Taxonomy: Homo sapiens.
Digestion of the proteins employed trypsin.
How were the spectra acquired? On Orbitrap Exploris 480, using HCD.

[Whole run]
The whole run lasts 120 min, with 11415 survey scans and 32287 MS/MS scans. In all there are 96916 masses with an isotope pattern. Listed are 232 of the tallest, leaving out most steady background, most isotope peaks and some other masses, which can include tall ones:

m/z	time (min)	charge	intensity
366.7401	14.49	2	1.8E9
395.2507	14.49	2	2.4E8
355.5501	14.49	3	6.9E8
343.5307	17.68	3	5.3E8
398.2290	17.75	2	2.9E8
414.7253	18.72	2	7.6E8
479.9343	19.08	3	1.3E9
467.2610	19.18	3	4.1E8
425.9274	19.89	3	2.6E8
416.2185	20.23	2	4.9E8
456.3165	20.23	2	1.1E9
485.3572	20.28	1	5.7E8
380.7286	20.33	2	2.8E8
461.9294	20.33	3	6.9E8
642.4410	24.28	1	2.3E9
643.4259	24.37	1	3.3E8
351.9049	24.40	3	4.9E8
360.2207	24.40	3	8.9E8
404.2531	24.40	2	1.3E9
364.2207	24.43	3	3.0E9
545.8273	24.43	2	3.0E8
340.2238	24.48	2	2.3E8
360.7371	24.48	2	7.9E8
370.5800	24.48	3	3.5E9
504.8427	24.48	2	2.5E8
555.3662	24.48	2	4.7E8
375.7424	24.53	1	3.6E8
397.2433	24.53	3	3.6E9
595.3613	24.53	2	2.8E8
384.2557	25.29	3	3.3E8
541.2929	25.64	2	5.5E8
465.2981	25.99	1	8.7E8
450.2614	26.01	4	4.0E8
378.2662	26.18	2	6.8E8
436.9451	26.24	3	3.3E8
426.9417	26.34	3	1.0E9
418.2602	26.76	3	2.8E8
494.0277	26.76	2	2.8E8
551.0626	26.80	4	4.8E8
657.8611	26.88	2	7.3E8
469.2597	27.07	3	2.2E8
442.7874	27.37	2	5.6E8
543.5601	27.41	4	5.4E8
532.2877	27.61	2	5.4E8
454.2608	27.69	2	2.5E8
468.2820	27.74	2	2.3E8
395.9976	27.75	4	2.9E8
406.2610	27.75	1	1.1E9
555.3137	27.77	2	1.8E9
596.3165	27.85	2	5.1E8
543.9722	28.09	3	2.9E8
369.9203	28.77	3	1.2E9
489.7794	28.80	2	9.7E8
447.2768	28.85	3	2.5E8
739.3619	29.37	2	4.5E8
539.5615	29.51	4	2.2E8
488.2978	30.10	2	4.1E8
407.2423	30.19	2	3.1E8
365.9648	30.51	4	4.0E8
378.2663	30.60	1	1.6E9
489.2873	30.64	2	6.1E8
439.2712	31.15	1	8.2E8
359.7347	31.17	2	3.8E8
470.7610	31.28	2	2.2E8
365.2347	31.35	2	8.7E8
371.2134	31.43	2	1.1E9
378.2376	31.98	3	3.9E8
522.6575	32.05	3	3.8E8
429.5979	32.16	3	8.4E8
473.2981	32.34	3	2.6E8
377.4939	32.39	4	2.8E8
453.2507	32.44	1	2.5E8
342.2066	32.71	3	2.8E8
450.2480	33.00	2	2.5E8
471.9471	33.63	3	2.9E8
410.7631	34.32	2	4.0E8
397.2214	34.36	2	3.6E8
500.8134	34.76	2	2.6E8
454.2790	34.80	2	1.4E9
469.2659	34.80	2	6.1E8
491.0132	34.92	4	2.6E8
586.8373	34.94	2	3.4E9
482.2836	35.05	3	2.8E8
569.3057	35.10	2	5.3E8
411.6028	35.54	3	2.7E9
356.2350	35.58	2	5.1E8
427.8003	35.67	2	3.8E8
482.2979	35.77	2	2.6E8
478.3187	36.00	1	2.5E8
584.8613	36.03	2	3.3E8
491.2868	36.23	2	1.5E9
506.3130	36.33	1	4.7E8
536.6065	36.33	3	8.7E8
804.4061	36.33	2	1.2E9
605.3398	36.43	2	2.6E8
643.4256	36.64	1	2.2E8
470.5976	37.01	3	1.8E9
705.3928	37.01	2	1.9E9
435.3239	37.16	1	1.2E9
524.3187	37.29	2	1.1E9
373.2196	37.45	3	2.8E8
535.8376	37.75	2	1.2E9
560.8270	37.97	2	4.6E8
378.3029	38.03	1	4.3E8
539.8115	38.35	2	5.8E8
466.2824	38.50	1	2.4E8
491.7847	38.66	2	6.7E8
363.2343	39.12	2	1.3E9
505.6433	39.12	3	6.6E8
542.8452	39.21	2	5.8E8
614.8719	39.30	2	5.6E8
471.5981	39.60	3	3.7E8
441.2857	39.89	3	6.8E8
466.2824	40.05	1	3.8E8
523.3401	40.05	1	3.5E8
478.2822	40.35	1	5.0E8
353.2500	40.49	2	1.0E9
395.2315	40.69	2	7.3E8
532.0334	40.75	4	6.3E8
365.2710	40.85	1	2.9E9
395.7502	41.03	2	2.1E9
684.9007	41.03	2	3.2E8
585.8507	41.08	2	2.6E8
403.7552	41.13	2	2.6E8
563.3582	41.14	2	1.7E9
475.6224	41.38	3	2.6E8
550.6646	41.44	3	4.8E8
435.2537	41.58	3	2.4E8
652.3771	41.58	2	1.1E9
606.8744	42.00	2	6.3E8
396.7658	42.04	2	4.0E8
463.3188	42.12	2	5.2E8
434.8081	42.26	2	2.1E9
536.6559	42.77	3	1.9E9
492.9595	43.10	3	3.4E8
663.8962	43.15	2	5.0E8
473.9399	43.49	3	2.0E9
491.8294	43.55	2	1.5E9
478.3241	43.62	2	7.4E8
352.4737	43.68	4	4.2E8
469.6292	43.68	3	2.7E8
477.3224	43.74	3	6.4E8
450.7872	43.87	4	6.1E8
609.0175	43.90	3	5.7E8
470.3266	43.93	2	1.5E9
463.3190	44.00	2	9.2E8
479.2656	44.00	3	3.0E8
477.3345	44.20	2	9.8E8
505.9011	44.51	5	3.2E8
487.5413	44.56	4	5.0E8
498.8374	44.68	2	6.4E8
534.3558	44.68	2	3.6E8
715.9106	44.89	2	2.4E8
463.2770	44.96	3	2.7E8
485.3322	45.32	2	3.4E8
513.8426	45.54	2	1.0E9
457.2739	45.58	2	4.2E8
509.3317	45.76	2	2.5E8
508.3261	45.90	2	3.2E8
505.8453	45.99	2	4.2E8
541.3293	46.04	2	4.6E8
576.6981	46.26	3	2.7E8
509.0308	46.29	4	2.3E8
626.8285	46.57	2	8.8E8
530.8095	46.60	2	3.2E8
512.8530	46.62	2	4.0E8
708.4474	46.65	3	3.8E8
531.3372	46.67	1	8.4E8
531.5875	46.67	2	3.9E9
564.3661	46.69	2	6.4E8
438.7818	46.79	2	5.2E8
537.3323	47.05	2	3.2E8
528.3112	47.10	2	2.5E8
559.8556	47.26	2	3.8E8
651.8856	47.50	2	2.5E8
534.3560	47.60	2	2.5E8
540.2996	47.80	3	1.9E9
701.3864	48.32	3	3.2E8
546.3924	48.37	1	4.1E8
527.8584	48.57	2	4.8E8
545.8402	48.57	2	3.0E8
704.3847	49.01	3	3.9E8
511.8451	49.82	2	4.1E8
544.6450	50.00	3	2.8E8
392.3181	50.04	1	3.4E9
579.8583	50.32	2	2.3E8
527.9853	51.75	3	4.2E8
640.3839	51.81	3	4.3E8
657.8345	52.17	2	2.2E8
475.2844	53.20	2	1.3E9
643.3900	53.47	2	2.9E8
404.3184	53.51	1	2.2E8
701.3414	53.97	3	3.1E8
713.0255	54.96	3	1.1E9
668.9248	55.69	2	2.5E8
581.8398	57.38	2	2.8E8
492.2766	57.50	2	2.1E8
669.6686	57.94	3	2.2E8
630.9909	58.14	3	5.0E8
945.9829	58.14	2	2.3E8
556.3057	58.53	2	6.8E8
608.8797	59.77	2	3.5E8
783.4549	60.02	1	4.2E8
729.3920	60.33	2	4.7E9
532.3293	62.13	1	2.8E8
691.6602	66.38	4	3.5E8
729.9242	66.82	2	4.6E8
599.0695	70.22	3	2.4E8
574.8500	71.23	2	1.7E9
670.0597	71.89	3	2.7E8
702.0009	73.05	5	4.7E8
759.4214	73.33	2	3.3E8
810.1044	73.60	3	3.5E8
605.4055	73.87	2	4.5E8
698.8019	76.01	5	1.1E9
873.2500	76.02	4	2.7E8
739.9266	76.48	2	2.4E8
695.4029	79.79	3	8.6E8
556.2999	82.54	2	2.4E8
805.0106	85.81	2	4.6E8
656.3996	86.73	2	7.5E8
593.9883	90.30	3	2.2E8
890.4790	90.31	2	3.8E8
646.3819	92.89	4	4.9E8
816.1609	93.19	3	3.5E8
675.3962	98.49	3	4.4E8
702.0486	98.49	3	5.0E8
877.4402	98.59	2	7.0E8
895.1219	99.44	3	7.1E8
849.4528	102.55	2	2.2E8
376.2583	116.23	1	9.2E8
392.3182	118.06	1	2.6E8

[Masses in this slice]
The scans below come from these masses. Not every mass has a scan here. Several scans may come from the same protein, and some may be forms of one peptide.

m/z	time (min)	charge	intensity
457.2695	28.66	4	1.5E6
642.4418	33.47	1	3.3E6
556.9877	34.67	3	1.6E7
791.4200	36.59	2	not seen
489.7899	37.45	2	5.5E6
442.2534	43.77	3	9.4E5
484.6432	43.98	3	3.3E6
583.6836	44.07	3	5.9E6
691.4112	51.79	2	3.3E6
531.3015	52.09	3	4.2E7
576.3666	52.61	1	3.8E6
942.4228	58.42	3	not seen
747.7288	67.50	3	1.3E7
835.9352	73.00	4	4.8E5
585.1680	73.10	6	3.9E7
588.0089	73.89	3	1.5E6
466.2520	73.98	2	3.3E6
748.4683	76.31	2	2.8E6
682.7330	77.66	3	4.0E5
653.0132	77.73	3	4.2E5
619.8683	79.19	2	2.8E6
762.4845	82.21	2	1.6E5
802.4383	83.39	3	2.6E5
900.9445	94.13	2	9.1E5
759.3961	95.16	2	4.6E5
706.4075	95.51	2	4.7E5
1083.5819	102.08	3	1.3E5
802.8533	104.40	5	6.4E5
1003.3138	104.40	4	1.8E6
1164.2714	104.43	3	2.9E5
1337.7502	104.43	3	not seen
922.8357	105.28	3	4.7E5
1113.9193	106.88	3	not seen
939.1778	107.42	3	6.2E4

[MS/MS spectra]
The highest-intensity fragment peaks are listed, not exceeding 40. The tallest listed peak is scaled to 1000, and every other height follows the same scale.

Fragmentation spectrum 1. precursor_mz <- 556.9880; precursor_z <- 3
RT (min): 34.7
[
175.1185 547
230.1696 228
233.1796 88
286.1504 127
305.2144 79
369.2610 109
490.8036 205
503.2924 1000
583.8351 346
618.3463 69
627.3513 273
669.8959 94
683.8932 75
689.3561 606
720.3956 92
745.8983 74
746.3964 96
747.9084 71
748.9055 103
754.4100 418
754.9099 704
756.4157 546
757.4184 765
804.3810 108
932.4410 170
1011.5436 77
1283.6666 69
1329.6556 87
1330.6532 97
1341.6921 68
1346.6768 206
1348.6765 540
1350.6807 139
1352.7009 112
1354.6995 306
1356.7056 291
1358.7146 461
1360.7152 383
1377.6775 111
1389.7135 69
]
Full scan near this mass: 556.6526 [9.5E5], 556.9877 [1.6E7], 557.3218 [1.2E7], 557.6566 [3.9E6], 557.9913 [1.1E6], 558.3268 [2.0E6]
Leading candidate: [TMTpro]-K[TMTpro]QDADSLQR
Probability: 0.99
Identified fragments:
| m/z | ion |
|---|---|
| 175.1185 | y1 |
| 286.1504 | y2-NH3 |
| 305.2144 | cleaved tag |
| 369.2610 | b1 2+ |
| 490.8036 | b3 2+ |
| 503.2924 | y4 |
| 583.8351 | b5 2+ |
| 618.3463 | b6-H2O 2+ |
| 627.3513 | b6 2+ |
| 683.8932 | b7 2+ |
| 689.3561 | y6 |
| 804.3810 | y7 |
| 932.4410 | y8 |

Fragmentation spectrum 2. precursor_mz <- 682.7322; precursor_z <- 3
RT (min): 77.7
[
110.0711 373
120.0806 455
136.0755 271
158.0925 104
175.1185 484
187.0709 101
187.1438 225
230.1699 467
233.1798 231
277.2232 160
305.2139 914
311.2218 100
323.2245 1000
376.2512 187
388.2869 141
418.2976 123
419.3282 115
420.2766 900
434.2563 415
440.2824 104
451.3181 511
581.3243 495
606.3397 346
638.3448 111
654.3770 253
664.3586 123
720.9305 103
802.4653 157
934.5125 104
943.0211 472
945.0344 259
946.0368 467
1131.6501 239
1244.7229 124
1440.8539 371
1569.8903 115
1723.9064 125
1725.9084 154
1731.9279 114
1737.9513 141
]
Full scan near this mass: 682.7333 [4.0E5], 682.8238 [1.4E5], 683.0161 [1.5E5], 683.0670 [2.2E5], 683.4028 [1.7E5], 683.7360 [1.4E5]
Leading candidate: [TMTpro]-ATEPVIAFYE[Methyl]K[TMTpro]R
Probability: 0.90
Identified fragments:
| m/z | ion |
|---|---|
| 120.0806 | imm F |
| 136.0755 | imm Y |
| 158.0925 | y1-NH3 |
| 175.1185 | y1 |
| 305.2139 | cleaved tag |
| 376.2512 | b1 |
| 606.3397 | b3 |
| 720.9305 | y9 2+ |
| 802.4653 | b5 |
| 1131.6501 | y6 |
| 1244.7229 | y7 |
| 1440.8539 | y9 |
| 1569.8903 | y10 |

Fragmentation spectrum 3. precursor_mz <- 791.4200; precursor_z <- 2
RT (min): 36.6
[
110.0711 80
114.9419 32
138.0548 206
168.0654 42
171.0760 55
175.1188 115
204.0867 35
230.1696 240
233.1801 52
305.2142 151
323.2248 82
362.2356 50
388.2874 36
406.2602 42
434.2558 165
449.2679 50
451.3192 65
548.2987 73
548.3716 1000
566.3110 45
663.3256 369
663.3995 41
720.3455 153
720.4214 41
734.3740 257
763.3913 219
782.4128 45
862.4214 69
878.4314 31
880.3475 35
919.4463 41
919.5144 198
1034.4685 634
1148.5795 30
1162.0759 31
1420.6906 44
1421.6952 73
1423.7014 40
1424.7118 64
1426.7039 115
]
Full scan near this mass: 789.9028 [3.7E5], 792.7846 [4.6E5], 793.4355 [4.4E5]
Leading candidate: [TMTpro]-EGGDGAAGDPK[TMTpro]
Probability: 0.99
Identified fragments:
| m/z | ion |
|---|---|
| 305.2142 | cleaved tag |
| 406.2602 | a1 |
| 434.2558 | b1 |
| 451.3192 | y1 |
| 548.2987 | b3 |
| 548.3716 | y2 |
| 663.3256 | b4 |
| 663.3995 | y3 |
| 720.3455 | b5 |
| 720.4214 | y4 |
| 782.4128 | parent-H2O 2+ |
| 862.4214 | b7 |
| 919.4463 | b8 |
| 919.5144 | y7 |
| 1034.4685 | b9 |
| 1148.5795 | y10 |

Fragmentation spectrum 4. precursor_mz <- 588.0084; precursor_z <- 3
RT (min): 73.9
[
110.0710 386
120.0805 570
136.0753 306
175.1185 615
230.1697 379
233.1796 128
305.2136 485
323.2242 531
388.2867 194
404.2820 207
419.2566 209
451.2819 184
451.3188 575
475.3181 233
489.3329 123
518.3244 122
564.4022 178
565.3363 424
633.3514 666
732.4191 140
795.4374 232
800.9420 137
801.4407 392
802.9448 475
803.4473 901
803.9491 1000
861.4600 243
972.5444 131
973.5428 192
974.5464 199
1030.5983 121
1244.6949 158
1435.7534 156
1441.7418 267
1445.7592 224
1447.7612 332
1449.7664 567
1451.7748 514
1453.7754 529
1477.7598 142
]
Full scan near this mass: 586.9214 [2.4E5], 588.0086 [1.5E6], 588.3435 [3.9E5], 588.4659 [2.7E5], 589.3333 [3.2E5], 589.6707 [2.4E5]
Leading candidate: [TMTpro]-NVDVEFFK[TMTpro]R
Probability: 0.99
Identified fragments:
| m/z | ion |
|---|---|
| 120.0805 | imm F |
| 175.1185 | y1 |
| 305.2136 | cleaved tag |
| 419.2566 | b1 |
| 451.2819 | y4 2+ |
| 518.3244 | b2 |
| 565.3363 | y6 2+ |
| 633.3514 | b3 |
| 732.4191 | b4 |
| 861.4600 | b5 |
| 1030.5983 | y5 |
| 1244.6949 | y7 |

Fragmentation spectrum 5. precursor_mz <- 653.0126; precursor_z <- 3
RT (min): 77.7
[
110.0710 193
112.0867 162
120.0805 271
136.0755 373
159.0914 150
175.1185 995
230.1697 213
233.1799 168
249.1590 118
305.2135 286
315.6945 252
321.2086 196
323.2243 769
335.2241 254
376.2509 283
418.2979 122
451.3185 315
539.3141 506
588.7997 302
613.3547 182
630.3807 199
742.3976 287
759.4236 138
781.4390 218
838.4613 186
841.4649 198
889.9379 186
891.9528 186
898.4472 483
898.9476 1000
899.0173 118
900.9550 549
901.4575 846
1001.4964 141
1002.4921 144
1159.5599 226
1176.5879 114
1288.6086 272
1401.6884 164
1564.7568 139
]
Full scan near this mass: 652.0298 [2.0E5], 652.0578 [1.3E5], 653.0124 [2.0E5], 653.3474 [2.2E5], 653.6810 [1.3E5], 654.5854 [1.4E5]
Leading candidate: [TMTpro]-AYLEGTC[Carbamidomethyl]VEWLRR
Probability: 0.99
Identified fragments:
| m/z | ion |
|---|---|
| 112.0867 | imm R-NH3 |
| 136.0755 | imm Y |
| 159.0914 | imm W |
| 175.1185 | y1 |
| 305.2135 | cleaved tag |
| 315.6945 | y4 2+ |
| 376.2509 | b1 |
| 539.3141 | b2 |
| 588.7997 | y9 2+ |
| 613.3547 | y4-NH3 |
| 630.3807 | y4 |
| 742.3976 | y5-NH3 |
| 759.4236 | y5 |
| 781.4390 | b4 |
| 838.4613 | b5 |
| 841.4649 | y6-NH3 |
| 891.9528 | b12 2+ |
| 1001.4964 | y7-NH3 |
| 1002.4921 | y7-NH3 isotope |
| 1159.5599 | y9-NH3 |
| 1176.5879 | y9 |
| 1288.6086 | y10-NH3 |
| 1401.6884 | y11-NH3 |
| 1564.7568 | y12-NH3 |

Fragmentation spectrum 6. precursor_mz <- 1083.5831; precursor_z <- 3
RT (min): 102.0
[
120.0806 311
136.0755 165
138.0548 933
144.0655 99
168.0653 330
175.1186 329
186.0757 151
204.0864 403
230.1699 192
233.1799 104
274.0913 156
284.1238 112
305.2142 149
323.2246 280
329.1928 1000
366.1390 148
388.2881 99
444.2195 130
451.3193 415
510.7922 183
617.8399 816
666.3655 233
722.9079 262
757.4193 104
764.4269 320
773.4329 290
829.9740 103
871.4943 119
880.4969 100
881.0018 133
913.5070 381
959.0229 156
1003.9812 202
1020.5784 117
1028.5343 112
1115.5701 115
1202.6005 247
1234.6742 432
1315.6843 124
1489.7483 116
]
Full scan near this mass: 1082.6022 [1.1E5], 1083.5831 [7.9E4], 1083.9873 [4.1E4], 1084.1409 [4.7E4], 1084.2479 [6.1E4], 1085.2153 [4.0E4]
Leading candidate: [TMTpro]-YRIPADVDPLTITSSLSSDGVLTVN[Deamidated]GPR
Probability: 0.99
Identified fragments:
| m/z | ion |
|---|---|
| 136.0755 | imm Y |
| 175.1186 | y1 |
| 284.1238 | int(PAD) |
| 305.2142 | cleaved tag |
| 329.1928 | y3 |
| 444.2195 | y4 |
| 510.7922 | b6 2+ |
| 617.8399 | b8 2+ |
| 666.3655 | b9 2+ |
| 722.9079 | b10 2+ |
| 757.4193 | y7 |
| 764.4269 | b11-H2O 2+ |
| 773.4329 | b11 2+ |
| 829.9740 | b12 2+ |
| 871.4943 | b13-H2O 2+ |
| 880.4969 | b13 2+ |
| 881.0018 | b13 2+ isotope |
| 913.5070 | y9 |
| 959.0229 | b15-NH3 2+ |
| 1020.5784 | b6 |
| 1028.5343 | y10 |
| 1115.5701 | y11 |
| 1202.6005 | y12 |
| 1234.6742 | b8 |
| 1315.6843 | y13 |
| 1489.7483 | y15 |

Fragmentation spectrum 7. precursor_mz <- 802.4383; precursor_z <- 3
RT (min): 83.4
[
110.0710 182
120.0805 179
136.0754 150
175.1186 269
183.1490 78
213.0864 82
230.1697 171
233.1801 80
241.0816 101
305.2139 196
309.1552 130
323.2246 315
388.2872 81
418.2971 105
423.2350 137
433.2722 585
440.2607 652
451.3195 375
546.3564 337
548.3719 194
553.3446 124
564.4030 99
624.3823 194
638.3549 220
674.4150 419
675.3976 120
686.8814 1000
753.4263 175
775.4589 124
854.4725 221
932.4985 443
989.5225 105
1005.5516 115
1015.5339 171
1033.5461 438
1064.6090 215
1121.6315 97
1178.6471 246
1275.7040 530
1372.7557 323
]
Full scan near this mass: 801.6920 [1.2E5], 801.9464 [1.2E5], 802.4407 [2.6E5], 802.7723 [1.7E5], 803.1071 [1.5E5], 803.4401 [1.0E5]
Leading candidate: [TMTpro]-QLQEETPPGGPLTEALPPAR
Probability: 0.99
Identified fragments:
| m/z | ion |
|---|---|
| 175.1186 | y1 |
| 305.2139 | cleaved tag |
| 309.1552 | int(PPGG) |
| 423.2350 | y4-NH3 |
| 433.2722 | b1 |
| 440.2607 | y4 |
| 546.3564 | b2 |
| 553.3446 | y5 |
| 624.3823 | y6 |
| 638.3549 | y13 2+ |
| 674.4150 | b3 |
| 686.8814 | y14 2+ |
| 753.4263 | y7 |
| 854.4725 | y8 |
| 932.4985 | b5 |
| 1005.5516 | a6 |
| 1015.5339 | b6-H2O |
| 1033.5461 | b6 |
| 1064.6090 | y10 |
| 1121.6315 | y11 |
| 1178.6471 | y12 |
| 1275.7040 | y13 |
| 1372.7557 | y14 |

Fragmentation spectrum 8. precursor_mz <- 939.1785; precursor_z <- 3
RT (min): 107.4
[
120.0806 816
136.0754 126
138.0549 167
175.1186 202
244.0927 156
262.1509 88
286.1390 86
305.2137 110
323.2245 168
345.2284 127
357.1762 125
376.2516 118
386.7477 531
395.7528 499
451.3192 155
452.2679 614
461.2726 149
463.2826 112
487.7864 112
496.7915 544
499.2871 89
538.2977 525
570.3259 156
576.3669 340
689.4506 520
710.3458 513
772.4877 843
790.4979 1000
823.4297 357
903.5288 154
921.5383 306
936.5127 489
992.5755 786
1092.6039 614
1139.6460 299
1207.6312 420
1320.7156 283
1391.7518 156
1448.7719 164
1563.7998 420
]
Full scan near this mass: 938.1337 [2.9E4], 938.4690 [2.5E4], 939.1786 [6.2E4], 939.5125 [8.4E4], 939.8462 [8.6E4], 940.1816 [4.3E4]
Leading candidate: [TMTpro]-ASLLTMAFLN[Deamidated]GALDGVILGDYLSR
Probability: 0.90
Identified fragments:
| m/z | ion |
|---|---|
| 120.0806 | imm F |
| 136.0754 | imm Y |
| 175.1186 | y1 |
| 244.0927 | int(N[Deamidated]GA) |
| 262.1509 | y2 |
| 286.1390 | int(LN[Deamidated]G) |
| 305.2137 | cleaved tag |
| 357.1762 | int(LN[Deamidated]GA) |
| 376.2516 | b1 |
| 463.2826 | b2 |
| 538.2977 | y4 |
| 576.3669 | b3 |
| 689.4506 | b4 |
| 710.3458 | y6 |
| 772.4877 | b5-H2O |
| 790.4979 | b5 |
| 823.4297 | y7 |
| 903.5288 | b6-H2O |
| 921.5383 | b6 |
| 936.5127 | y8 |
| 992.5755 | b7 |
| 1092.6039 | y10 |
| 1139.6460 | b8 |
| 1207.6312 | y11 |
| 1320.7156 | y12 |
| 1391.7518 | y13 |
| 1448.7719 | y14 |
| 1563.7998 | y15 |

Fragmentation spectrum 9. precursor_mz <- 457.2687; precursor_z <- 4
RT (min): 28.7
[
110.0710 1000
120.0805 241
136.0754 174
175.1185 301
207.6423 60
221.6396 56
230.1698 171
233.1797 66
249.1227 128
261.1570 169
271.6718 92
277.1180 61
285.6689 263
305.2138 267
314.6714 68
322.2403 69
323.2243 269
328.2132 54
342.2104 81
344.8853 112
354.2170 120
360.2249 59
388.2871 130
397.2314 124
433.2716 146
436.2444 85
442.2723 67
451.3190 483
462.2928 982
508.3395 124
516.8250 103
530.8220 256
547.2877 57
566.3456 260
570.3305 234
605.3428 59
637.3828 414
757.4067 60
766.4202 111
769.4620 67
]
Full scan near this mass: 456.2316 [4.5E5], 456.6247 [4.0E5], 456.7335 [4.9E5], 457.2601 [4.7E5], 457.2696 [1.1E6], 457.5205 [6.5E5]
Leading candidate: [TMTpro]-K[TMTpro]ADHEADK[TMTpro]
Probability: 0.80
Lower-ranked matches: something unlisted - 0.20
Identified fragments:
| m/z | ion |
|---|---|
| 110.0710 | imm H |
| 305.2138 | cleaved tag |
| 354.2170 | b4 3+ |
| 397.2314 | b5 3+ |
| 451.3190 | y1 |
| 462.2928 | b3 2+ |
| 530.8220 | b4 2+ |
| 566.3456 | y2 |
| 637.3828 | y3 |
| 766.4202 | y4 |

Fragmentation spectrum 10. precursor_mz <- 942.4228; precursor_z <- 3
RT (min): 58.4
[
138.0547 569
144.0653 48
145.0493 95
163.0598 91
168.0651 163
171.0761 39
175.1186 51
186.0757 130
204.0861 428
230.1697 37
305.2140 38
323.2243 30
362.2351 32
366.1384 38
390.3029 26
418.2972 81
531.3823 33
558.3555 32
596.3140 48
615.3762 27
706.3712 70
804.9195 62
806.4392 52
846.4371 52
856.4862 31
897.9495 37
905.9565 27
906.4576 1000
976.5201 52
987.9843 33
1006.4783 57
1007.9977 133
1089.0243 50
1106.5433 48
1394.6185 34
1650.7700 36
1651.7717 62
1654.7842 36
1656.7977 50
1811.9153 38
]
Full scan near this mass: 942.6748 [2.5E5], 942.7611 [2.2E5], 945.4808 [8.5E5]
Leading candidate: [TMTpro]-ILC[Carbamidomethyl]DNADN[Glycan:HexNAc2Hex5]ITR
Probability: 0.90
Identified fragments:
| m/z | ion |
|---|---|
| 138.0547 | HexNAc fragment |
| 144.0653 | HexNAc fragment |
| 168.0651 | HexNAc-2H2O |
| 175.1186 | y1 |
| 186.0757 | HexNAc-H2O |
| 204.0861 | HexNAc |
| 305.2140 | cleaved tag |
| 366.1384 | HexHexNAc |
| 390.3029 | a1 |
| 418.2972 | b1 |
| 531.3823 | b2 |
| 804.9195 | Y0 2+ |
| 806.4392 | b4 |
| 906.4576 | Y1 2+ |
| 1007.9977 | Y2 2+ |
| 1089.0243 | Y3 2+ |
| 1106.5433 | b7 |
| 1811.9153 | Y1 |

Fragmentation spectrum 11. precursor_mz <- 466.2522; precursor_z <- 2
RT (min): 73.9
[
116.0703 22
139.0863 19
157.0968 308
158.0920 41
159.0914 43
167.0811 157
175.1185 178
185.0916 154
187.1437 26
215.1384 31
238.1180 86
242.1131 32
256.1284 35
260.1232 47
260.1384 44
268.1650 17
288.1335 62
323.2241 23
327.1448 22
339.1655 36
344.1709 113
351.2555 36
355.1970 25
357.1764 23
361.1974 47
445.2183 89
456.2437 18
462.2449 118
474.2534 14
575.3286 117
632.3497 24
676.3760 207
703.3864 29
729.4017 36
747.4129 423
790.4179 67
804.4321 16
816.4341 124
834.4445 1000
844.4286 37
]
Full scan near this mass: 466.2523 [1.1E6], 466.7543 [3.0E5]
Leading candidate: no reliable match

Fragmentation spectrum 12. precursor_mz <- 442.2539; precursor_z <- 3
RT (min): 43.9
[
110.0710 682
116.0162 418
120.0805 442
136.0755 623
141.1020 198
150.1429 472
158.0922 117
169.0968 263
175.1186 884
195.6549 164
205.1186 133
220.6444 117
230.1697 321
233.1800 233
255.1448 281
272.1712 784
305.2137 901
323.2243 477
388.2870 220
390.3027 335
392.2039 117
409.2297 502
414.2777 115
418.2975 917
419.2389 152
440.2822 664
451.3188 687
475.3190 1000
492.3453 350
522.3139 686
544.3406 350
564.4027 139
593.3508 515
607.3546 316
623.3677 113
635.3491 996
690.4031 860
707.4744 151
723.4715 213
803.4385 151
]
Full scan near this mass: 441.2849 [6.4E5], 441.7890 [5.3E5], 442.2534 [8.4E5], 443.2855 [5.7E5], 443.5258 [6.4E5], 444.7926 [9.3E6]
Leading candidate: [TMTpro]-LGC[Carbamidomethyl]PAIHPR
Probability: 0.99
Identified fragments:
| m/z | ion |
|---|---|
| 110.0710 | imm H |
| 141.1020 | int(PA-CO) |
| 158.0922 | y1-NH3 |
| 169.0968 | int(PA) |
| 175.1186 | y1 |
| 205.1186 | y3 2+ |
| 255.1448 | y2-NH3 |
| 272.1712 | y2 |
| 305.2137 | cleaved tag |
| 390.3027 | a1 |
| 392.2039 | y3-NH3 |
| 409.2297 | y3 |
| 418.2975 | b1 |
| 419.2389 | int(PAIH) |
| 475.3190 | b2 |
| 522.3139 | y4 |
| 593.3508 | y5 |
| 607.3546 | a3 |
| 635.3491 | b3 |
| 690.4031 | y6 |
| 803.4385 | b5 |

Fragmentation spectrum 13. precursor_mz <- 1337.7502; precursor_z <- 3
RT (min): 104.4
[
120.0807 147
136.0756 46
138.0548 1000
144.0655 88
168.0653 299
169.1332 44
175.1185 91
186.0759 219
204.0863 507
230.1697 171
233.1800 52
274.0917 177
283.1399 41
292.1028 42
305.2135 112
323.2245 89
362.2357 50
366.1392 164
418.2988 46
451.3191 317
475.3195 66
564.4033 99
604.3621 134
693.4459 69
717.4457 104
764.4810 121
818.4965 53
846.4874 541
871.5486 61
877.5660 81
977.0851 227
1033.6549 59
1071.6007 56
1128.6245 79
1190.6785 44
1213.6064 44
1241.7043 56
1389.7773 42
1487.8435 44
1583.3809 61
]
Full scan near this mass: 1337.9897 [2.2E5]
Leading candidate: [TMTpro]-GLELEPGAGLFVAQAGGADPDK[TMTpro]FQGVIAELK[TMTpro] at M+1
Probability: 0.90
Identified fragments:
| m/z | ion |
|---|---|
| 120.0807 | imm F |
| 283.1399 | int(PGAG) |
| 305.2135 | cleaved tag |
| 362.2357 | b1 |
| 451.3191 | y1 |
| 475.3195 | b2 |
| 564.4033 | y2 |
| 604.3621 | b3 |
| 693.4459 | y3 |
| 717.4457 | b4 |
| 764.4810 | y4 |
| 818.4965 | a5 |
| 846.4874 | b5 |
| 877.5660 | y5 |
| 977.0851 | y12 2+ |
| 1033.6549 | y7 |
| 1071.6007 | b8 |
| 1128.6245 | b9 |
| 1241.7043 | b10 |
| 1487.8435 | b12 |

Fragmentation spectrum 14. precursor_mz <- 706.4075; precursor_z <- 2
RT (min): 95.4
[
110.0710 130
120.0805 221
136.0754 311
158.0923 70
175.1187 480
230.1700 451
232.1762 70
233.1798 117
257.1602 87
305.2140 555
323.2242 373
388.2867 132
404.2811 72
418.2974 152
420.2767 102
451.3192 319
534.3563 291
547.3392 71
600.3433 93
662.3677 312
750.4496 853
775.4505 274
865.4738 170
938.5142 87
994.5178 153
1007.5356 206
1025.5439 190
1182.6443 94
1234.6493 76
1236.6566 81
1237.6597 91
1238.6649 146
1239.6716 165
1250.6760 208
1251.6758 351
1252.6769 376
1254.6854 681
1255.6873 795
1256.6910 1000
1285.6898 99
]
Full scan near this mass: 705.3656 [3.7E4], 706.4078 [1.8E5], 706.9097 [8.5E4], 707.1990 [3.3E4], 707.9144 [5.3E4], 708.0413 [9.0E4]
Leading candidate: [TMTpro]-LQ[Deamidated]DLYSIVR
Probability: 0.99
Identified fragments:
| m/z | ion |
|---|---|
| 136.0754 | imm Y |
| 158.0923 | y1-NH3 |
| 175.1187 | y1 |
| 257.1602 | y2-NH3 |
| 305.2140 | cleaved tag |
| 418.2974 | b1 |
| 547.3392 | b2 |
| 662.3677 | b3 |
| 750.4496 | y6 |
| 775.4505 | b4 |
| 865.4738 | y7 |
| 938.5142 | b5 |
| 994.5178 | y8 |
| 1007.5356 | b6-H2O |
| 1025.5439 | b6 |

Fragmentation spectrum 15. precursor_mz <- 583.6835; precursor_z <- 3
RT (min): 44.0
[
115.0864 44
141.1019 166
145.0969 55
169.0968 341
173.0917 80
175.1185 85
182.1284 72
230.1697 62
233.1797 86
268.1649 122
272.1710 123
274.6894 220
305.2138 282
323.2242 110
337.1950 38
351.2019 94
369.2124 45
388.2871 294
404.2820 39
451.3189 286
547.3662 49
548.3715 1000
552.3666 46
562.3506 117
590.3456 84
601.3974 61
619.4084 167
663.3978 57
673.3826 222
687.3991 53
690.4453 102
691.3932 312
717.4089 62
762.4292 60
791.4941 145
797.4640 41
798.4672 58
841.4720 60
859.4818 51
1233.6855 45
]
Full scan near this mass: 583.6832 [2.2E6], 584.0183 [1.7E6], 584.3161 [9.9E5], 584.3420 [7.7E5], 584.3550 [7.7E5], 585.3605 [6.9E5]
Leading candidate: EEK[TMTpro]PAVTAAPK[TMTpro]
Probability: 0.99
Identified fragments:
| m/z | ion |
|---|---|
| 141.1019 | int(PA-CO) |
| 145.0969 | int(TA-CO) |
| 169.0968 | int(PA) |
| 173.0917 | int(TA) |
| 268.1649 | int(PAV) |
| 274.6894 | y2 2+ |
| 305.2138 | cleaved tag |
| 337.1950 | b3-H2O 2+ |
| 369.2124 | int(PAVT) |
| 451.3189 | y1 |
| 548.3715 | y2 |
| 562.3506 | int(EK[TMTpro]) |
| 601.3974 | y3-H2O |
| 619.4084 | y3 |
| 663.3978 | a3 |
| 673.3826 | b3-H2O |
| 690.4453 | y4 |
| 691.3932 | b3 |
| 791.4941 | y5 |
| 841.4720 | b5-H2O |
| 859.4818 | b5 |

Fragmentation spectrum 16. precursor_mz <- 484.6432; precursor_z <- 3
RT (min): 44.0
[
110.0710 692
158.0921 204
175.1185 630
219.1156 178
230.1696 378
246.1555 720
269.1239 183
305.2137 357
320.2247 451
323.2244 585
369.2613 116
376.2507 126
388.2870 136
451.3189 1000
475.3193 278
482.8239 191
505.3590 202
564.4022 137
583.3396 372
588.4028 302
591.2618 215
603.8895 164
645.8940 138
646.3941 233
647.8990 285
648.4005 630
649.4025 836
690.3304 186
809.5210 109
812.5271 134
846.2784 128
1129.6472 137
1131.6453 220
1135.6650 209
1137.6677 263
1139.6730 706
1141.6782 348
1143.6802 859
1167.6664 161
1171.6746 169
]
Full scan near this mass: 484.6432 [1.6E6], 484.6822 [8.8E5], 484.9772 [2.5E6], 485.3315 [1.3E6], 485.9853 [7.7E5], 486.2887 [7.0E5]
Leading candidate: [TMTpro]-K[TMTpro]VQLEAR
Probability: 0.95
Identified fragments:
| m/z | ion |
|---|---|
| 158.0921 | y1-NH3 |
| 175.1185 | y1 |
| 246.1555 | y2 |
| 305.2137 | cleaved tag |
| 369.2613 | b1 2+ |
| 482.8239 | b3 2+ |
| 603.8895 | b5 2+ |

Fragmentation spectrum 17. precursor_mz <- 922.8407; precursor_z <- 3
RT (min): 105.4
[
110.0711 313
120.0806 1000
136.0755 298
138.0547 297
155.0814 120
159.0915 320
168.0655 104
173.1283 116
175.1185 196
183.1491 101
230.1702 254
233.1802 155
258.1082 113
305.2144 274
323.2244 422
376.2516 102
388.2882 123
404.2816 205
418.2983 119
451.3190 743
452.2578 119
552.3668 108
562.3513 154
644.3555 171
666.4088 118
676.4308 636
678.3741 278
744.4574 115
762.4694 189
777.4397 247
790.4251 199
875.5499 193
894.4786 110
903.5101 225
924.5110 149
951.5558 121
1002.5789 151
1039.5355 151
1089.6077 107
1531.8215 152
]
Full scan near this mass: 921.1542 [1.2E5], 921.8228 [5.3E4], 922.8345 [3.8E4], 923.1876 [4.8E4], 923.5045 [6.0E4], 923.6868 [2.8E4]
Leading candidate: [TMTpro]-ELNELVSAIEEHFFQPQK[TMTpro]
Probability: 0.90
Identified fragments:
| m/z | ion |
|---|---|
| 110.0711 | imm H |
| 120.0806 | imm F |
| 305.2144 | cleaved tag |
| 451.3190 | y1 |
| 562.3513 | y2-NH3 |
| 644.3555 | b3-NH3 |
| 676.4308 | y3 |
| 790.4251 | b4 |
| 903.5101 | b5 |
| 951.5558 | y5 |
| 1002.5789 | b6 |
| 1089.6077 | b7 |
| 1531.8215 | b11 |

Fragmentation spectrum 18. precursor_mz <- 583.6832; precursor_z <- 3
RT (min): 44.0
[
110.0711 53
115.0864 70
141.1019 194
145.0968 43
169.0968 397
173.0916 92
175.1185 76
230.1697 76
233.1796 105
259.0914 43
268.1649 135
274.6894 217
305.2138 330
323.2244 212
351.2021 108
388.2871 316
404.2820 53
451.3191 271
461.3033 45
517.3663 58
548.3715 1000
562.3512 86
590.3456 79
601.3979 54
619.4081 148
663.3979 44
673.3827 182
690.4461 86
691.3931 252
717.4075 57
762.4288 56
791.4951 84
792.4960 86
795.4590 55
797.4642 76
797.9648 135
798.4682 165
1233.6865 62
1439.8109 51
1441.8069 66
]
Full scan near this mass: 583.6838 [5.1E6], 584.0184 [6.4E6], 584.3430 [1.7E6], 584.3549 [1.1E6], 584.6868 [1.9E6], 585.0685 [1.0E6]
The same precursor as scan 15 and at about the same time. The peaks in common include that scan's b3, y1, y2, y2 2+, y3, y4 and y5.
Leading candidate: EEK[TMTpro]PAVTAAPK[TMTpro]
Probability: 0.99
Identified fragments:
| m/z | ion |
|---|---|
| 141.1019 | int(PA-CO) |
| 145.0968 | int(TA-CO) |
| 169.0968 | int(PA) |
| 173.0916 | int(TA) |
| 259.0914 | b2 |
| 268.1649 | int(PAV) |
| 274.6894 | y2 2+ |
| 305.2138 | cleaved tag |
| 451.3191 | y1 |
| 548.3715 | y2 |
| 562.3512 | int(EK[TMTpro]) |
| 601.3979 | y3-H2O |
| 619.4081 | y3 |
| 663.3979 | a3 |
| 673.3827 | b3-H2O |
| 690.4461 | y4 |
| 691.3931 | b3 |
| 791.4951 | y5 |
| 792.4960 | y5 isotope |

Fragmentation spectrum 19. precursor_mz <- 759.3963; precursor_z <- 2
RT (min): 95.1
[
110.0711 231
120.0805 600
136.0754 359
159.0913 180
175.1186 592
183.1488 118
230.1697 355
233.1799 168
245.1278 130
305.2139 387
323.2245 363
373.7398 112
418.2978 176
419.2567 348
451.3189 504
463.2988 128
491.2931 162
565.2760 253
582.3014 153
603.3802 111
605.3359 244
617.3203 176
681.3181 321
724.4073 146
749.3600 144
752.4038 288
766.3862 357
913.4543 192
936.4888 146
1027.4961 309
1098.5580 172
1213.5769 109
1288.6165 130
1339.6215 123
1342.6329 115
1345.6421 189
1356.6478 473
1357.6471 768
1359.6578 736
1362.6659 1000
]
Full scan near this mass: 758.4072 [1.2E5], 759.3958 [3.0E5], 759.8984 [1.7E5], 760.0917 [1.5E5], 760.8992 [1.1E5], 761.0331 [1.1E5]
Leading candidate: [TMTpro]-WNFPSPFYR
Probability: 0.99
Identified fragments:
| m/z | ion |
|---|---|
| 120.0805 | imm F |
| 136.0754 | imm Y |
| 159.0913 | imm W |
| 175.1186 | y1 |
| 305.2139 | cleaved tag |
| 463.2988 | a1 |
| 491.2931 | b1 |
| 565.2760 | y4-NH3 |
| 582.3014 | y4 |
| 605.3359 | b2 |
| 724.4073 | a3 |
| 749.3600 | y6-NH3 |
| 752.4038 | b3 |
| 766.3862 | y6 |
| 913.4543 | y7 |
| 936.4888 | b5 |
| 1027.4961 | y8 |

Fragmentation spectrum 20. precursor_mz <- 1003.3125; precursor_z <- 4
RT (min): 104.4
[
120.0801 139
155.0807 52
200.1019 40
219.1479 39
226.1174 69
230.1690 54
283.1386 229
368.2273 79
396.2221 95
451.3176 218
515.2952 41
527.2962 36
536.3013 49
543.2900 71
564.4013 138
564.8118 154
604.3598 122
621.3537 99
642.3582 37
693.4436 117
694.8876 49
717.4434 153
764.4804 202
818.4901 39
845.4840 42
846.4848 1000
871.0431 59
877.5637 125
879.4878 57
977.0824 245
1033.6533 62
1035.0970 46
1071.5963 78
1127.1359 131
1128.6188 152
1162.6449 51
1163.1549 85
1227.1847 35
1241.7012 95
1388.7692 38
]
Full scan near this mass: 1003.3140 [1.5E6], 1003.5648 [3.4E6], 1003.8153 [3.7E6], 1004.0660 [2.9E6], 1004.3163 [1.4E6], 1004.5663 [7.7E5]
Leading candidate: [TMTpro]-GLELEPGAGLFVAQAGGADPDK[TMTpro]FQGVIAELK[TMTpro]
Probability: 0.99
Identified fragments:
| m/z | ion |
|---|---|
| 120.0801 | imm F |
| 155.0807 | int(PG) |
| 200.1019 | int(AQ) |
| 226.1174 | int(PGA) |
| 283.1386 | int(PGAG) |
| 396.2221 | int(PGAGL) |
| 451.3176 | y1 |
| 543.2900 | int(PGAGLF) |
| 564.4013 | y2 |
| 604.3598 | b3 |
| 693.4436 | y3 |
| 717.4434 | b4 |
| 764.4804 | y4 |
| 818.4901 | a5 |
| 846.4848 | b5 |
| 871.0431 | y10 2+ |
| 877.5637 | y5 |
| 977.0824 | y12 2+ |
| 1033.6533 | y7 |
| 1071.5963 | b8 |
| 1127.1359 | y16 2+ |
| 1128.6188 | b9 |
| 1162.6449 | y17 2+ |
| 1163.1549 | y17 2+ isotope |
| 1241.7012 | b10 |
| 1388.7692 | b11 |

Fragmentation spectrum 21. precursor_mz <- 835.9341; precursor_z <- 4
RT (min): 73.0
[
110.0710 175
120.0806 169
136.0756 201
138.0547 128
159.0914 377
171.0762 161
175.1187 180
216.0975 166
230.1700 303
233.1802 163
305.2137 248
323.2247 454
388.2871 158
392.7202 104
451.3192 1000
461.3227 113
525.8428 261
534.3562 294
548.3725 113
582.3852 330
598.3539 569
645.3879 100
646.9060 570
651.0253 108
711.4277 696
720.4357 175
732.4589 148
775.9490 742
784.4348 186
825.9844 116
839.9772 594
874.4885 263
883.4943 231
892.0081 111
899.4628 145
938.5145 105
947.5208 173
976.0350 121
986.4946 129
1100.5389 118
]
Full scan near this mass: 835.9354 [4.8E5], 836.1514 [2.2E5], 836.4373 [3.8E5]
Leading candidate: [TMTpro]-K[TMTpro]IAELEEEQSQGSTTNSDWM[Oxidation]K[TMTpro] at M+1
Probability: 0.99
Identified fragments:
| m/z | ion |
|---|---|
| 159.0914 | imm W |
| 216.0975 | int(QS) |
| 305.2137 | cleaved tag |
| 392.7202 | y3 2+ |
| 451.3192 | y1 |
| 461.3227 | b3 2+ |
| 525.8428 | b4 2+ |
| 534.3562 | y2-CH4SO |
| 582.3852 | b5 2+ |
| 598.3539 | y2 |
| 646.9060 | b6 2+ |
| 711.4277 | b7 2+ |
| 720.4357 | y3-CH4SO |
| 775.9490 | b8 2+ |
| 784.4348 | y3 |
| 839.9772 | b9 2+ |
| 874.4885 | b10-H2O 2+ |
| 883.4943 | b10 2+ |
| 899.4628 | y4 |
| 938.5145 | b11-H2O 2+ |
| 947.5208 | b11 2+ |
| 976.0350 | b12 2+ |
| 986.4946 | y5 |
| 1100.5389 | y6 |

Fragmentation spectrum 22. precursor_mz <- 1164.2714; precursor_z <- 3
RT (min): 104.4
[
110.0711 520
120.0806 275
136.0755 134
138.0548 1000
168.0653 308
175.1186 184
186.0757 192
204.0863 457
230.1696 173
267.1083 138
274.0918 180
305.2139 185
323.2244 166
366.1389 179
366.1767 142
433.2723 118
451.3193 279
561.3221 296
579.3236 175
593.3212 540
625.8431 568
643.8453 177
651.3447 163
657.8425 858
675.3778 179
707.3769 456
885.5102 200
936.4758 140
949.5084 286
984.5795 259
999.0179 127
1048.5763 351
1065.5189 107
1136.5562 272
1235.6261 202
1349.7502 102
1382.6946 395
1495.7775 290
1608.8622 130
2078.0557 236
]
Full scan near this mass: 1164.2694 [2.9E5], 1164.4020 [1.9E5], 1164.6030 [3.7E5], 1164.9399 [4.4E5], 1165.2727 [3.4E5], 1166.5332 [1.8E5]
Leading candidate: [TMTpro]-QAM[Oxidation]LGQVHEVPEGWLIFVAEQEELYVR
Probability: 0.99
Identified fragments:
| m/z | ion |
|---|---|
| 110.0711 | imm H |
| 120.0806 | imm F |
| 136.0755 | imm Y |
| 175.1186 | y1 |
| 267.1083 | int(HE) |
| 305.2139 | cleaved tag |
| 366.1767 | int(VHE) |
| 433.2723 | b1 |
| 593.3212 | b8 2+ |
| 651.3447 | b3 |
| 657.8425 | b9 2+ |
| 707.3769 | b10 2+ |
| 885.5102 | b6-CH4SO |
| 936.4758 | y7 |
| 949.5084 | b6 |
| 984.5795 | b7-CH4SO |
| 1048.5763 | b7 |
| 1065.5189 | y8 |
| 1136.5562 | y9 |
| 1235.6261 | y10 |
| 1349.7502 | b10-CH4SO |
| 1382.6946 | y11 |
| 1495.7775 | y12 |
| 1608.8622 | y13 |
| 2078.0557 | y17 |

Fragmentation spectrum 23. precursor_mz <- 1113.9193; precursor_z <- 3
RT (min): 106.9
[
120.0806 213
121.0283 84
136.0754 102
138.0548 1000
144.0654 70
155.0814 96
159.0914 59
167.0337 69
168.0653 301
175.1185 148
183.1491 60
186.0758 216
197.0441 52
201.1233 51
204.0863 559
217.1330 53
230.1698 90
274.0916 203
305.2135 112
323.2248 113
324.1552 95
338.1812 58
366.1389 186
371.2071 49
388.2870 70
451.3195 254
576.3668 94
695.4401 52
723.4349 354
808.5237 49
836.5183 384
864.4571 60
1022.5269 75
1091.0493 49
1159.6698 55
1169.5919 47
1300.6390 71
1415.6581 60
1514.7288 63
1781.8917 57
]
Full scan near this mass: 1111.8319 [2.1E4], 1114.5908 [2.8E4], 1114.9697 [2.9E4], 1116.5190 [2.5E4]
Leading candidate: [TMTpro]-GTLFLPPEPGPFPGIVDMFGTGGGLLEYR at M+1
Probability: 0.90
Identified fragments:
| m/z | ion |
|---|---|
| 120.0806 | imm F |
| 136.0754 | imm Y |
| 175.1185 | y1 |
| 305.2135 | cleaved tag |
| 324.1552 | int(PPE) |
| 338.1812 | y2 |
| 576.3668 | b3 |
| 695.4401 | a4 |
| 723.4349 | b4 |
| 808.5237 | a5 |
| 836.5183 | b5 |
| 864.4571 | y8 |
| 1022.5269 | y10 |
| 1159.6698 | b8 |
| 1169.5919 | y11 |
| 1300.6390 | y12 |
| 1415.6581 | y13 |
| 1514.7288 | y14 |
| 1781.8917 | y17 |

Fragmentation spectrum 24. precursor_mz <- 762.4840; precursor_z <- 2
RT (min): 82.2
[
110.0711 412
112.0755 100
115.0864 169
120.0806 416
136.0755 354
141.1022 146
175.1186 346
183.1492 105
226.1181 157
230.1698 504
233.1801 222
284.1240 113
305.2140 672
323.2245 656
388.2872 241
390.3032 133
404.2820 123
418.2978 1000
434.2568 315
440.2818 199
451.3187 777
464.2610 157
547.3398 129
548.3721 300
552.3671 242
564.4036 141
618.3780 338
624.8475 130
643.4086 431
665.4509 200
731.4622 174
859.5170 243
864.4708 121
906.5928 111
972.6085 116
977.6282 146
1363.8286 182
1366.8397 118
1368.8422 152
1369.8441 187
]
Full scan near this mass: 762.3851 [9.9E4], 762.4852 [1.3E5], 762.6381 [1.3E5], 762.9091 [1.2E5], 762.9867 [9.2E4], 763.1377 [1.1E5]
Leading candidate: [TMTpro]-ELALQITK[TMTpro]
Probability: 0.90
Lower-ranked matches: [TMTpro]-ELALQTLK[TMTpro] - 0.05
More than one sequence is compatible with the scan.
Identified fragments for the first candidate:
| m/z | ion |
|---|---|
| 305.2140 | cleaved tag |
| 434.2568 | b1 |
| 451.3187 | y1 |
| 547.3398 | b2 |
| 552.3671 | y2 |
| 618.3780 | b3 |
| 665.4509 | y3 |
| 731.4622 | b4 |
| 859.5170 | b5 |
| 906.5928 | y5 |
| 972.6085 | b6 |
| 977.6282 | y6 |

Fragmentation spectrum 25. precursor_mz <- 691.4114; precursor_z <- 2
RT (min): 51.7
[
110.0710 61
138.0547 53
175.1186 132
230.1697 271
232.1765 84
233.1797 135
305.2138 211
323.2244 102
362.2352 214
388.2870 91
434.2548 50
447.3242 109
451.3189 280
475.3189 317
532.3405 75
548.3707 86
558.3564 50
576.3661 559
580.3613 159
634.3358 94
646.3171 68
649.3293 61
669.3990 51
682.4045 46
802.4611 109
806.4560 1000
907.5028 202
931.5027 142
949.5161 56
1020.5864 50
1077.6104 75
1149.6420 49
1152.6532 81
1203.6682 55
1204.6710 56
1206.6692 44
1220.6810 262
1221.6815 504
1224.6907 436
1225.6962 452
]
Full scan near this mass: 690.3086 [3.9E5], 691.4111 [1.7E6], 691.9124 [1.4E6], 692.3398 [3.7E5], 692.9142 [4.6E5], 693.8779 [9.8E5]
Leading candidate: unknown

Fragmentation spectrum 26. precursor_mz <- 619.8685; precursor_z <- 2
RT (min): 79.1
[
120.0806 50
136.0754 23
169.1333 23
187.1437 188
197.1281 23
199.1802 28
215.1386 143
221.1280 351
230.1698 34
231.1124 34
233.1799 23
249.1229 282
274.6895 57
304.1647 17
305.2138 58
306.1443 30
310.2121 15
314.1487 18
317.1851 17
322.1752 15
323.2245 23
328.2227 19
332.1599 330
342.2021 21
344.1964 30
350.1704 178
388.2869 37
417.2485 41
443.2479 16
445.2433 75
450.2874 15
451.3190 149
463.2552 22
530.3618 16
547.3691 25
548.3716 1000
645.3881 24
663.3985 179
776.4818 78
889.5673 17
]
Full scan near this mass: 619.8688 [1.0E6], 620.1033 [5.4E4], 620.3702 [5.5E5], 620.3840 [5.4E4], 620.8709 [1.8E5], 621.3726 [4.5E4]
Leading candidate: TFTLLDPK[TMTpro]
Probability: 0.99
Identified fragments:
| m/z | ion |
|---|---|
| 120.0806 | imm F |
| 187.1437 | int(TL-CO) |
| 197.1281 | int(TL-H2O) |
| 215.1386 | int(TL) |
| 221.1280 | a2 |
| 231.1124 | b2-H2O |
| 249.1229 | b2 |
| 305.2138 | cleaved tag |
| 310.2121 | int(TLL-H2O) |
| 322.1752 | a3 |
| 328.2227 | int(TLL) |
| 332.1599 | b3-H2O |
| 342.2021 | int(LLD) |
| 350.1704 | b3 |
| 443.2479 | int(TLLD) |
| 445.2433 | b4-H2O |
| 451.3190 | y1 |
| 463.2552 | b4 |
| 530.3618 | y2-H2O |
| 548.3716 | y2 |
| 645.3881 | y3-H2O |
| 663.3985 | y3 |
| 776.4818 | y4 |
| 889.5673 | y5 |

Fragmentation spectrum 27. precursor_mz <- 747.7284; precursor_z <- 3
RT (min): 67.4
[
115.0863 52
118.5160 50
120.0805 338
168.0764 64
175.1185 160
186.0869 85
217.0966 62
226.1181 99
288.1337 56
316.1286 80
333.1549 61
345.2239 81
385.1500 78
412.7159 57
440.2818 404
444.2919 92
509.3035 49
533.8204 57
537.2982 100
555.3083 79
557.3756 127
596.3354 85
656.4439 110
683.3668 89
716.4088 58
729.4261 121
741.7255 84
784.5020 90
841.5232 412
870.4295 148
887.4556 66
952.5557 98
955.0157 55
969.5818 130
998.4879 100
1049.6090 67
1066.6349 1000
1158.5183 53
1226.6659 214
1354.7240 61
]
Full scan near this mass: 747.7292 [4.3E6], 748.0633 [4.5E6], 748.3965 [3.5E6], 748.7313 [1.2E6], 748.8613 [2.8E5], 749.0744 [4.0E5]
Leading candidate: [TMTpro]-QGFSYQC[Carbamidomethyl]PQGQVIVAVR
Probability: 0.99
Identified fragments:
| m/z | ion |
|---|---|
| 120.0805 | imm F |
| 175.1185 | y1 |
| 186.0869 | int(QG) |
| 226.1181 | int(PQ) |
| 345.2239 | y3 |
| 444.2919 | y4 |
| 533.8204 | y10 2+ |
| 557.3756 | y5 |
| 656.4439 | y6 |
| 741.7255 | parent-H2O 3+ |
| 784.5020 | y7 |
| 841.5232 | y8 |
| 870.4295 | b5-NH3 |
| 887.4556 | b5 |
| 952.5557 | y9-NH3 |
| 969.5818 | y9 |
| 998.4879 | b6-NH3 |
| 1049.6090 | y10-NH3 |
| 1066.6349 | y10 |
| 1158.5183 | b7-NH3 |
| 1226.6659 | y11 |
| 1354.7240 | y12 |

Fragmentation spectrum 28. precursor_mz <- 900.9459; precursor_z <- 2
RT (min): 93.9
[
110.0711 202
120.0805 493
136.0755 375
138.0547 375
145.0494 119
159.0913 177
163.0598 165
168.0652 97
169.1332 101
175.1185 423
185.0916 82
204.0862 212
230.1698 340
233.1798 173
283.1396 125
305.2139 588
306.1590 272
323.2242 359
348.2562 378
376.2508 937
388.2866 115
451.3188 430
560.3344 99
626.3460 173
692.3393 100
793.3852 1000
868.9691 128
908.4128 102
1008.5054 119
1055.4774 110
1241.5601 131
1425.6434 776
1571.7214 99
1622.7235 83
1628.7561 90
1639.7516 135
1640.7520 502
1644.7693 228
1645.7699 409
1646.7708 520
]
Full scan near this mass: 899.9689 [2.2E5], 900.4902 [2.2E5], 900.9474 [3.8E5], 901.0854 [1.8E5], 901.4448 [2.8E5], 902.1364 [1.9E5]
Leading candidate: [TMTpro]-APSWFDTGLSEMR
Probability: 0.99
Identified fragments:
| m/z | ion |
|---|---|
| 120.0805 | imm F |
| 159.0913 | imm W |
| 175.1185 | y1 |
| 185.0916 | int(PS) |
| 305.2139 | cleaved tag |
| 306.1590 | y2 |
| 348.2562 | a1 |
| 376.2508 | b1 |
| 560.3344 | b3 |
| 692.3393 | y6 |
| 793.3852 | y7 |
| 908.4128 | y8 |
| 1008.5054 | b6 |
| 1055.4774 | y9 |
| 1241.5601 | y10 |
| 1425.6434 | y12 |

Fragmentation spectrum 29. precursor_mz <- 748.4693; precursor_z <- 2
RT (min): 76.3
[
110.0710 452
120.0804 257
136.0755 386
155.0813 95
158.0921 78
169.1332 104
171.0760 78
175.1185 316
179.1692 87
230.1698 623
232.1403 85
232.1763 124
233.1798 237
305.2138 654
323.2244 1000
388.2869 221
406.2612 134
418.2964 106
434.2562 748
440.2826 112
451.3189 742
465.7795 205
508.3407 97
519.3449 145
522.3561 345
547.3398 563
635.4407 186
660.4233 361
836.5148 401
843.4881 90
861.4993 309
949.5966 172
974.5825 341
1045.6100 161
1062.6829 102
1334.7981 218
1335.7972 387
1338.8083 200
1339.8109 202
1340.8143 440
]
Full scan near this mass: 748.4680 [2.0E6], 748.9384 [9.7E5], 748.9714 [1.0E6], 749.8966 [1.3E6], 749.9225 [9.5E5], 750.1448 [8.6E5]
Leading candidate: [TMTpro]-EIISNLAK[TMTpro]
Probability: 0.98
Identified fragments:
| m/z | ion |
|---|---|
| 305.2138 | cleaved tag |
| 406.2612 | a1 |
| 434.2562 | b1 |
| 451.3189 | y1 |
| 519.3449 | a2 |
| 522.3561 | y2 |
| 547.3398 | b2 |
| 635.4407 | y3 |
| 660.4233 | b3 |
| 836.5148 | y5 |
| 843.4881 | b5-H2O |
| 861.4993 | b5 |
| 949.5966 | y6 |
| 974.5825 | b6 |
| 1045.6100 | b7 |
| 1062.6829 | y7 |

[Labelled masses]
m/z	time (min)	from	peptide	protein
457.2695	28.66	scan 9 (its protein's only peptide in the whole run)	[TMTpro]-K[TMTpro]ADHEADK[TMTpro] (uncertain)	ROCK2, if the peptide is right (rests on one peptide)
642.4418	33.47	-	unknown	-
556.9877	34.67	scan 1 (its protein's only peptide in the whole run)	[TMTpro]-K[TMTpro]QDADSLQR	FDPS (rests on one peptide)
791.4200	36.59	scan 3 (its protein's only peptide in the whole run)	[TMTpro]-EGGDGAAGDPK[TMTpro]	PDAP1 (rests on one peptide)
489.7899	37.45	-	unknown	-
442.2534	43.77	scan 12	[TMTpro]-LGC[Carbamidomethyl]PAIHPR	PGLYRP2
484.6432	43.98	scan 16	[TMTpro]-K[TMTpro]VQLEAR	COL18A1
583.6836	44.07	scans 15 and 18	EEK[TMTpro]PAVTAAPK[TMTpro]	CRYAB
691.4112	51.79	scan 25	unknown	-
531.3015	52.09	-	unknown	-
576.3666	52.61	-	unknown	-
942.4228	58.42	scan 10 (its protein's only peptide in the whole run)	[TMTpro]-ILC[Carbamidomethyl]DNADN[Glycan:HexNAc2Hex5]ITR	PXDN (rests on one peptide)
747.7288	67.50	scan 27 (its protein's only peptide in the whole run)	[TMTpro]-QGFSYQC[Carbamidomethyl]PQGQVIVAVR	DPT (rests on one peptide)
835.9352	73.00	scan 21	[TMTpro]-K[TMTpro]IAELEEEQSQGSTTNSDWM[Oxidation]K[TMTpro] at M+1	MAP1B
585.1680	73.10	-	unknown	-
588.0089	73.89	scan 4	[TMTpro]-NVDVEFFK[TMTpro]R	MAP1B
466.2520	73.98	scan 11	unknown	-
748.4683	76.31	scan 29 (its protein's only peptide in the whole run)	[TMTpro]-EIISNLAK[TMTpro]	SF3B1 (rests on one peptide)
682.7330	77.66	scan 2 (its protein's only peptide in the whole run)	[TMTpro]-ATEPVIAFYE[Methyl]K[TMTpro]R	AK1 (rests on one peptide)
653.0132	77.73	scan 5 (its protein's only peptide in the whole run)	[TMTpro]-AYLEGTC[Carbamidomethyl]VEWLRR	HLA-C (rests on one peptide)
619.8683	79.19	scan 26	TFTLLDPK[TMTpro]	PGLYRP2
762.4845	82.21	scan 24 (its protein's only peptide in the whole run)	[TMTpro]-ELALQITK[TMTpro]	DDX46 (rests on one peptide)
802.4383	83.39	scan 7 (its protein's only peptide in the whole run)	[TMTpro]-QLQEETPPGGPLTEALPPAR	NDUFB9 (rests on one peptide)
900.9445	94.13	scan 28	[TMTpro]-APSWFDTGLSEMR	CRYAB
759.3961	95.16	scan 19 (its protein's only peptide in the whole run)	[TMTpro]-WNFPSPFYR	ACP5 (rests on one peptide)
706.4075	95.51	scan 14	[TMTpro]-LQ[Deamidated]DLYSIVR	COL18A1
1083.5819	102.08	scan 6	[TMTpro]-YRIPADVDPLTITSSLSSDGVLTVN[Deamidated]GPR	CRYAB
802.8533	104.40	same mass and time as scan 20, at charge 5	[TMTpro]-GLELEPGAGLFVAQAGGADPDK[TMTpro]FQGVIAELK[TMTpro]	COL18A1
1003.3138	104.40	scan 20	[TMTpro]-GLELEPGAGLFVAQAGGADPDK[TMTpro]FQGVIAELK[TMTpro]	COL18A1
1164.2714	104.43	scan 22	[TMTpro]-QAM[Oxidation]LGQVHEVPEGWLIFVAEQEELYVR	COL18A1
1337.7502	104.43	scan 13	[TMTpro]-GLELEPGAGLFVAQAGGADPDK[TMTpro]FQGVIAELK[TMTpro] at M+1	COL18A1
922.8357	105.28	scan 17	[TMTpro]-ELNELVSAIEEHFFQPQK[TMTpro]	PGM2
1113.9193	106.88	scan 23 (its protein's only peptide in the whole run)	[TMTpro]-GTLFLPPEPGPFPGIVDMFGTGGGLLEYR at M+1	ACOT1 (or a close relative) (rests on one peptide)
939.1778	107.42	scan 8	[TMTpro]-ASLLTMAFLN[Deamidated]GALDGVILGDYLSR	PGLYRP2

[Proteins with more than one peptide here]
- Scans 4 and 21: 2 peptides of Microtubule-associated protein 1B (MAP1B, P46821). These scans cover residues 327-347 and 2371-2379 of its 2468 residues.
- Scans 6, 15, 18 and 28: 3 peptides of Alpha-crystallin B chain (CRYAB, P02511). These scans cover residues 57-69, 122-149 and 164-174 of its 175 residues.
- Scans 8, 12 and 26: 3 peptides of N-acetylmuramoyl-L-alanine amidase (PGLYRP2, Q96PD5). These scans cover residues 257-288 and 377-385 of its 576 residues.
- Scans 13, 14, 16, 20 and 22: 4 peptides of Collagen alpha-1(XVIII) chain (COL18A1, P39060). These scans cover residues 609-639, 1452-1478, 1485-1491 and 1625-1633 of its 1754 residues.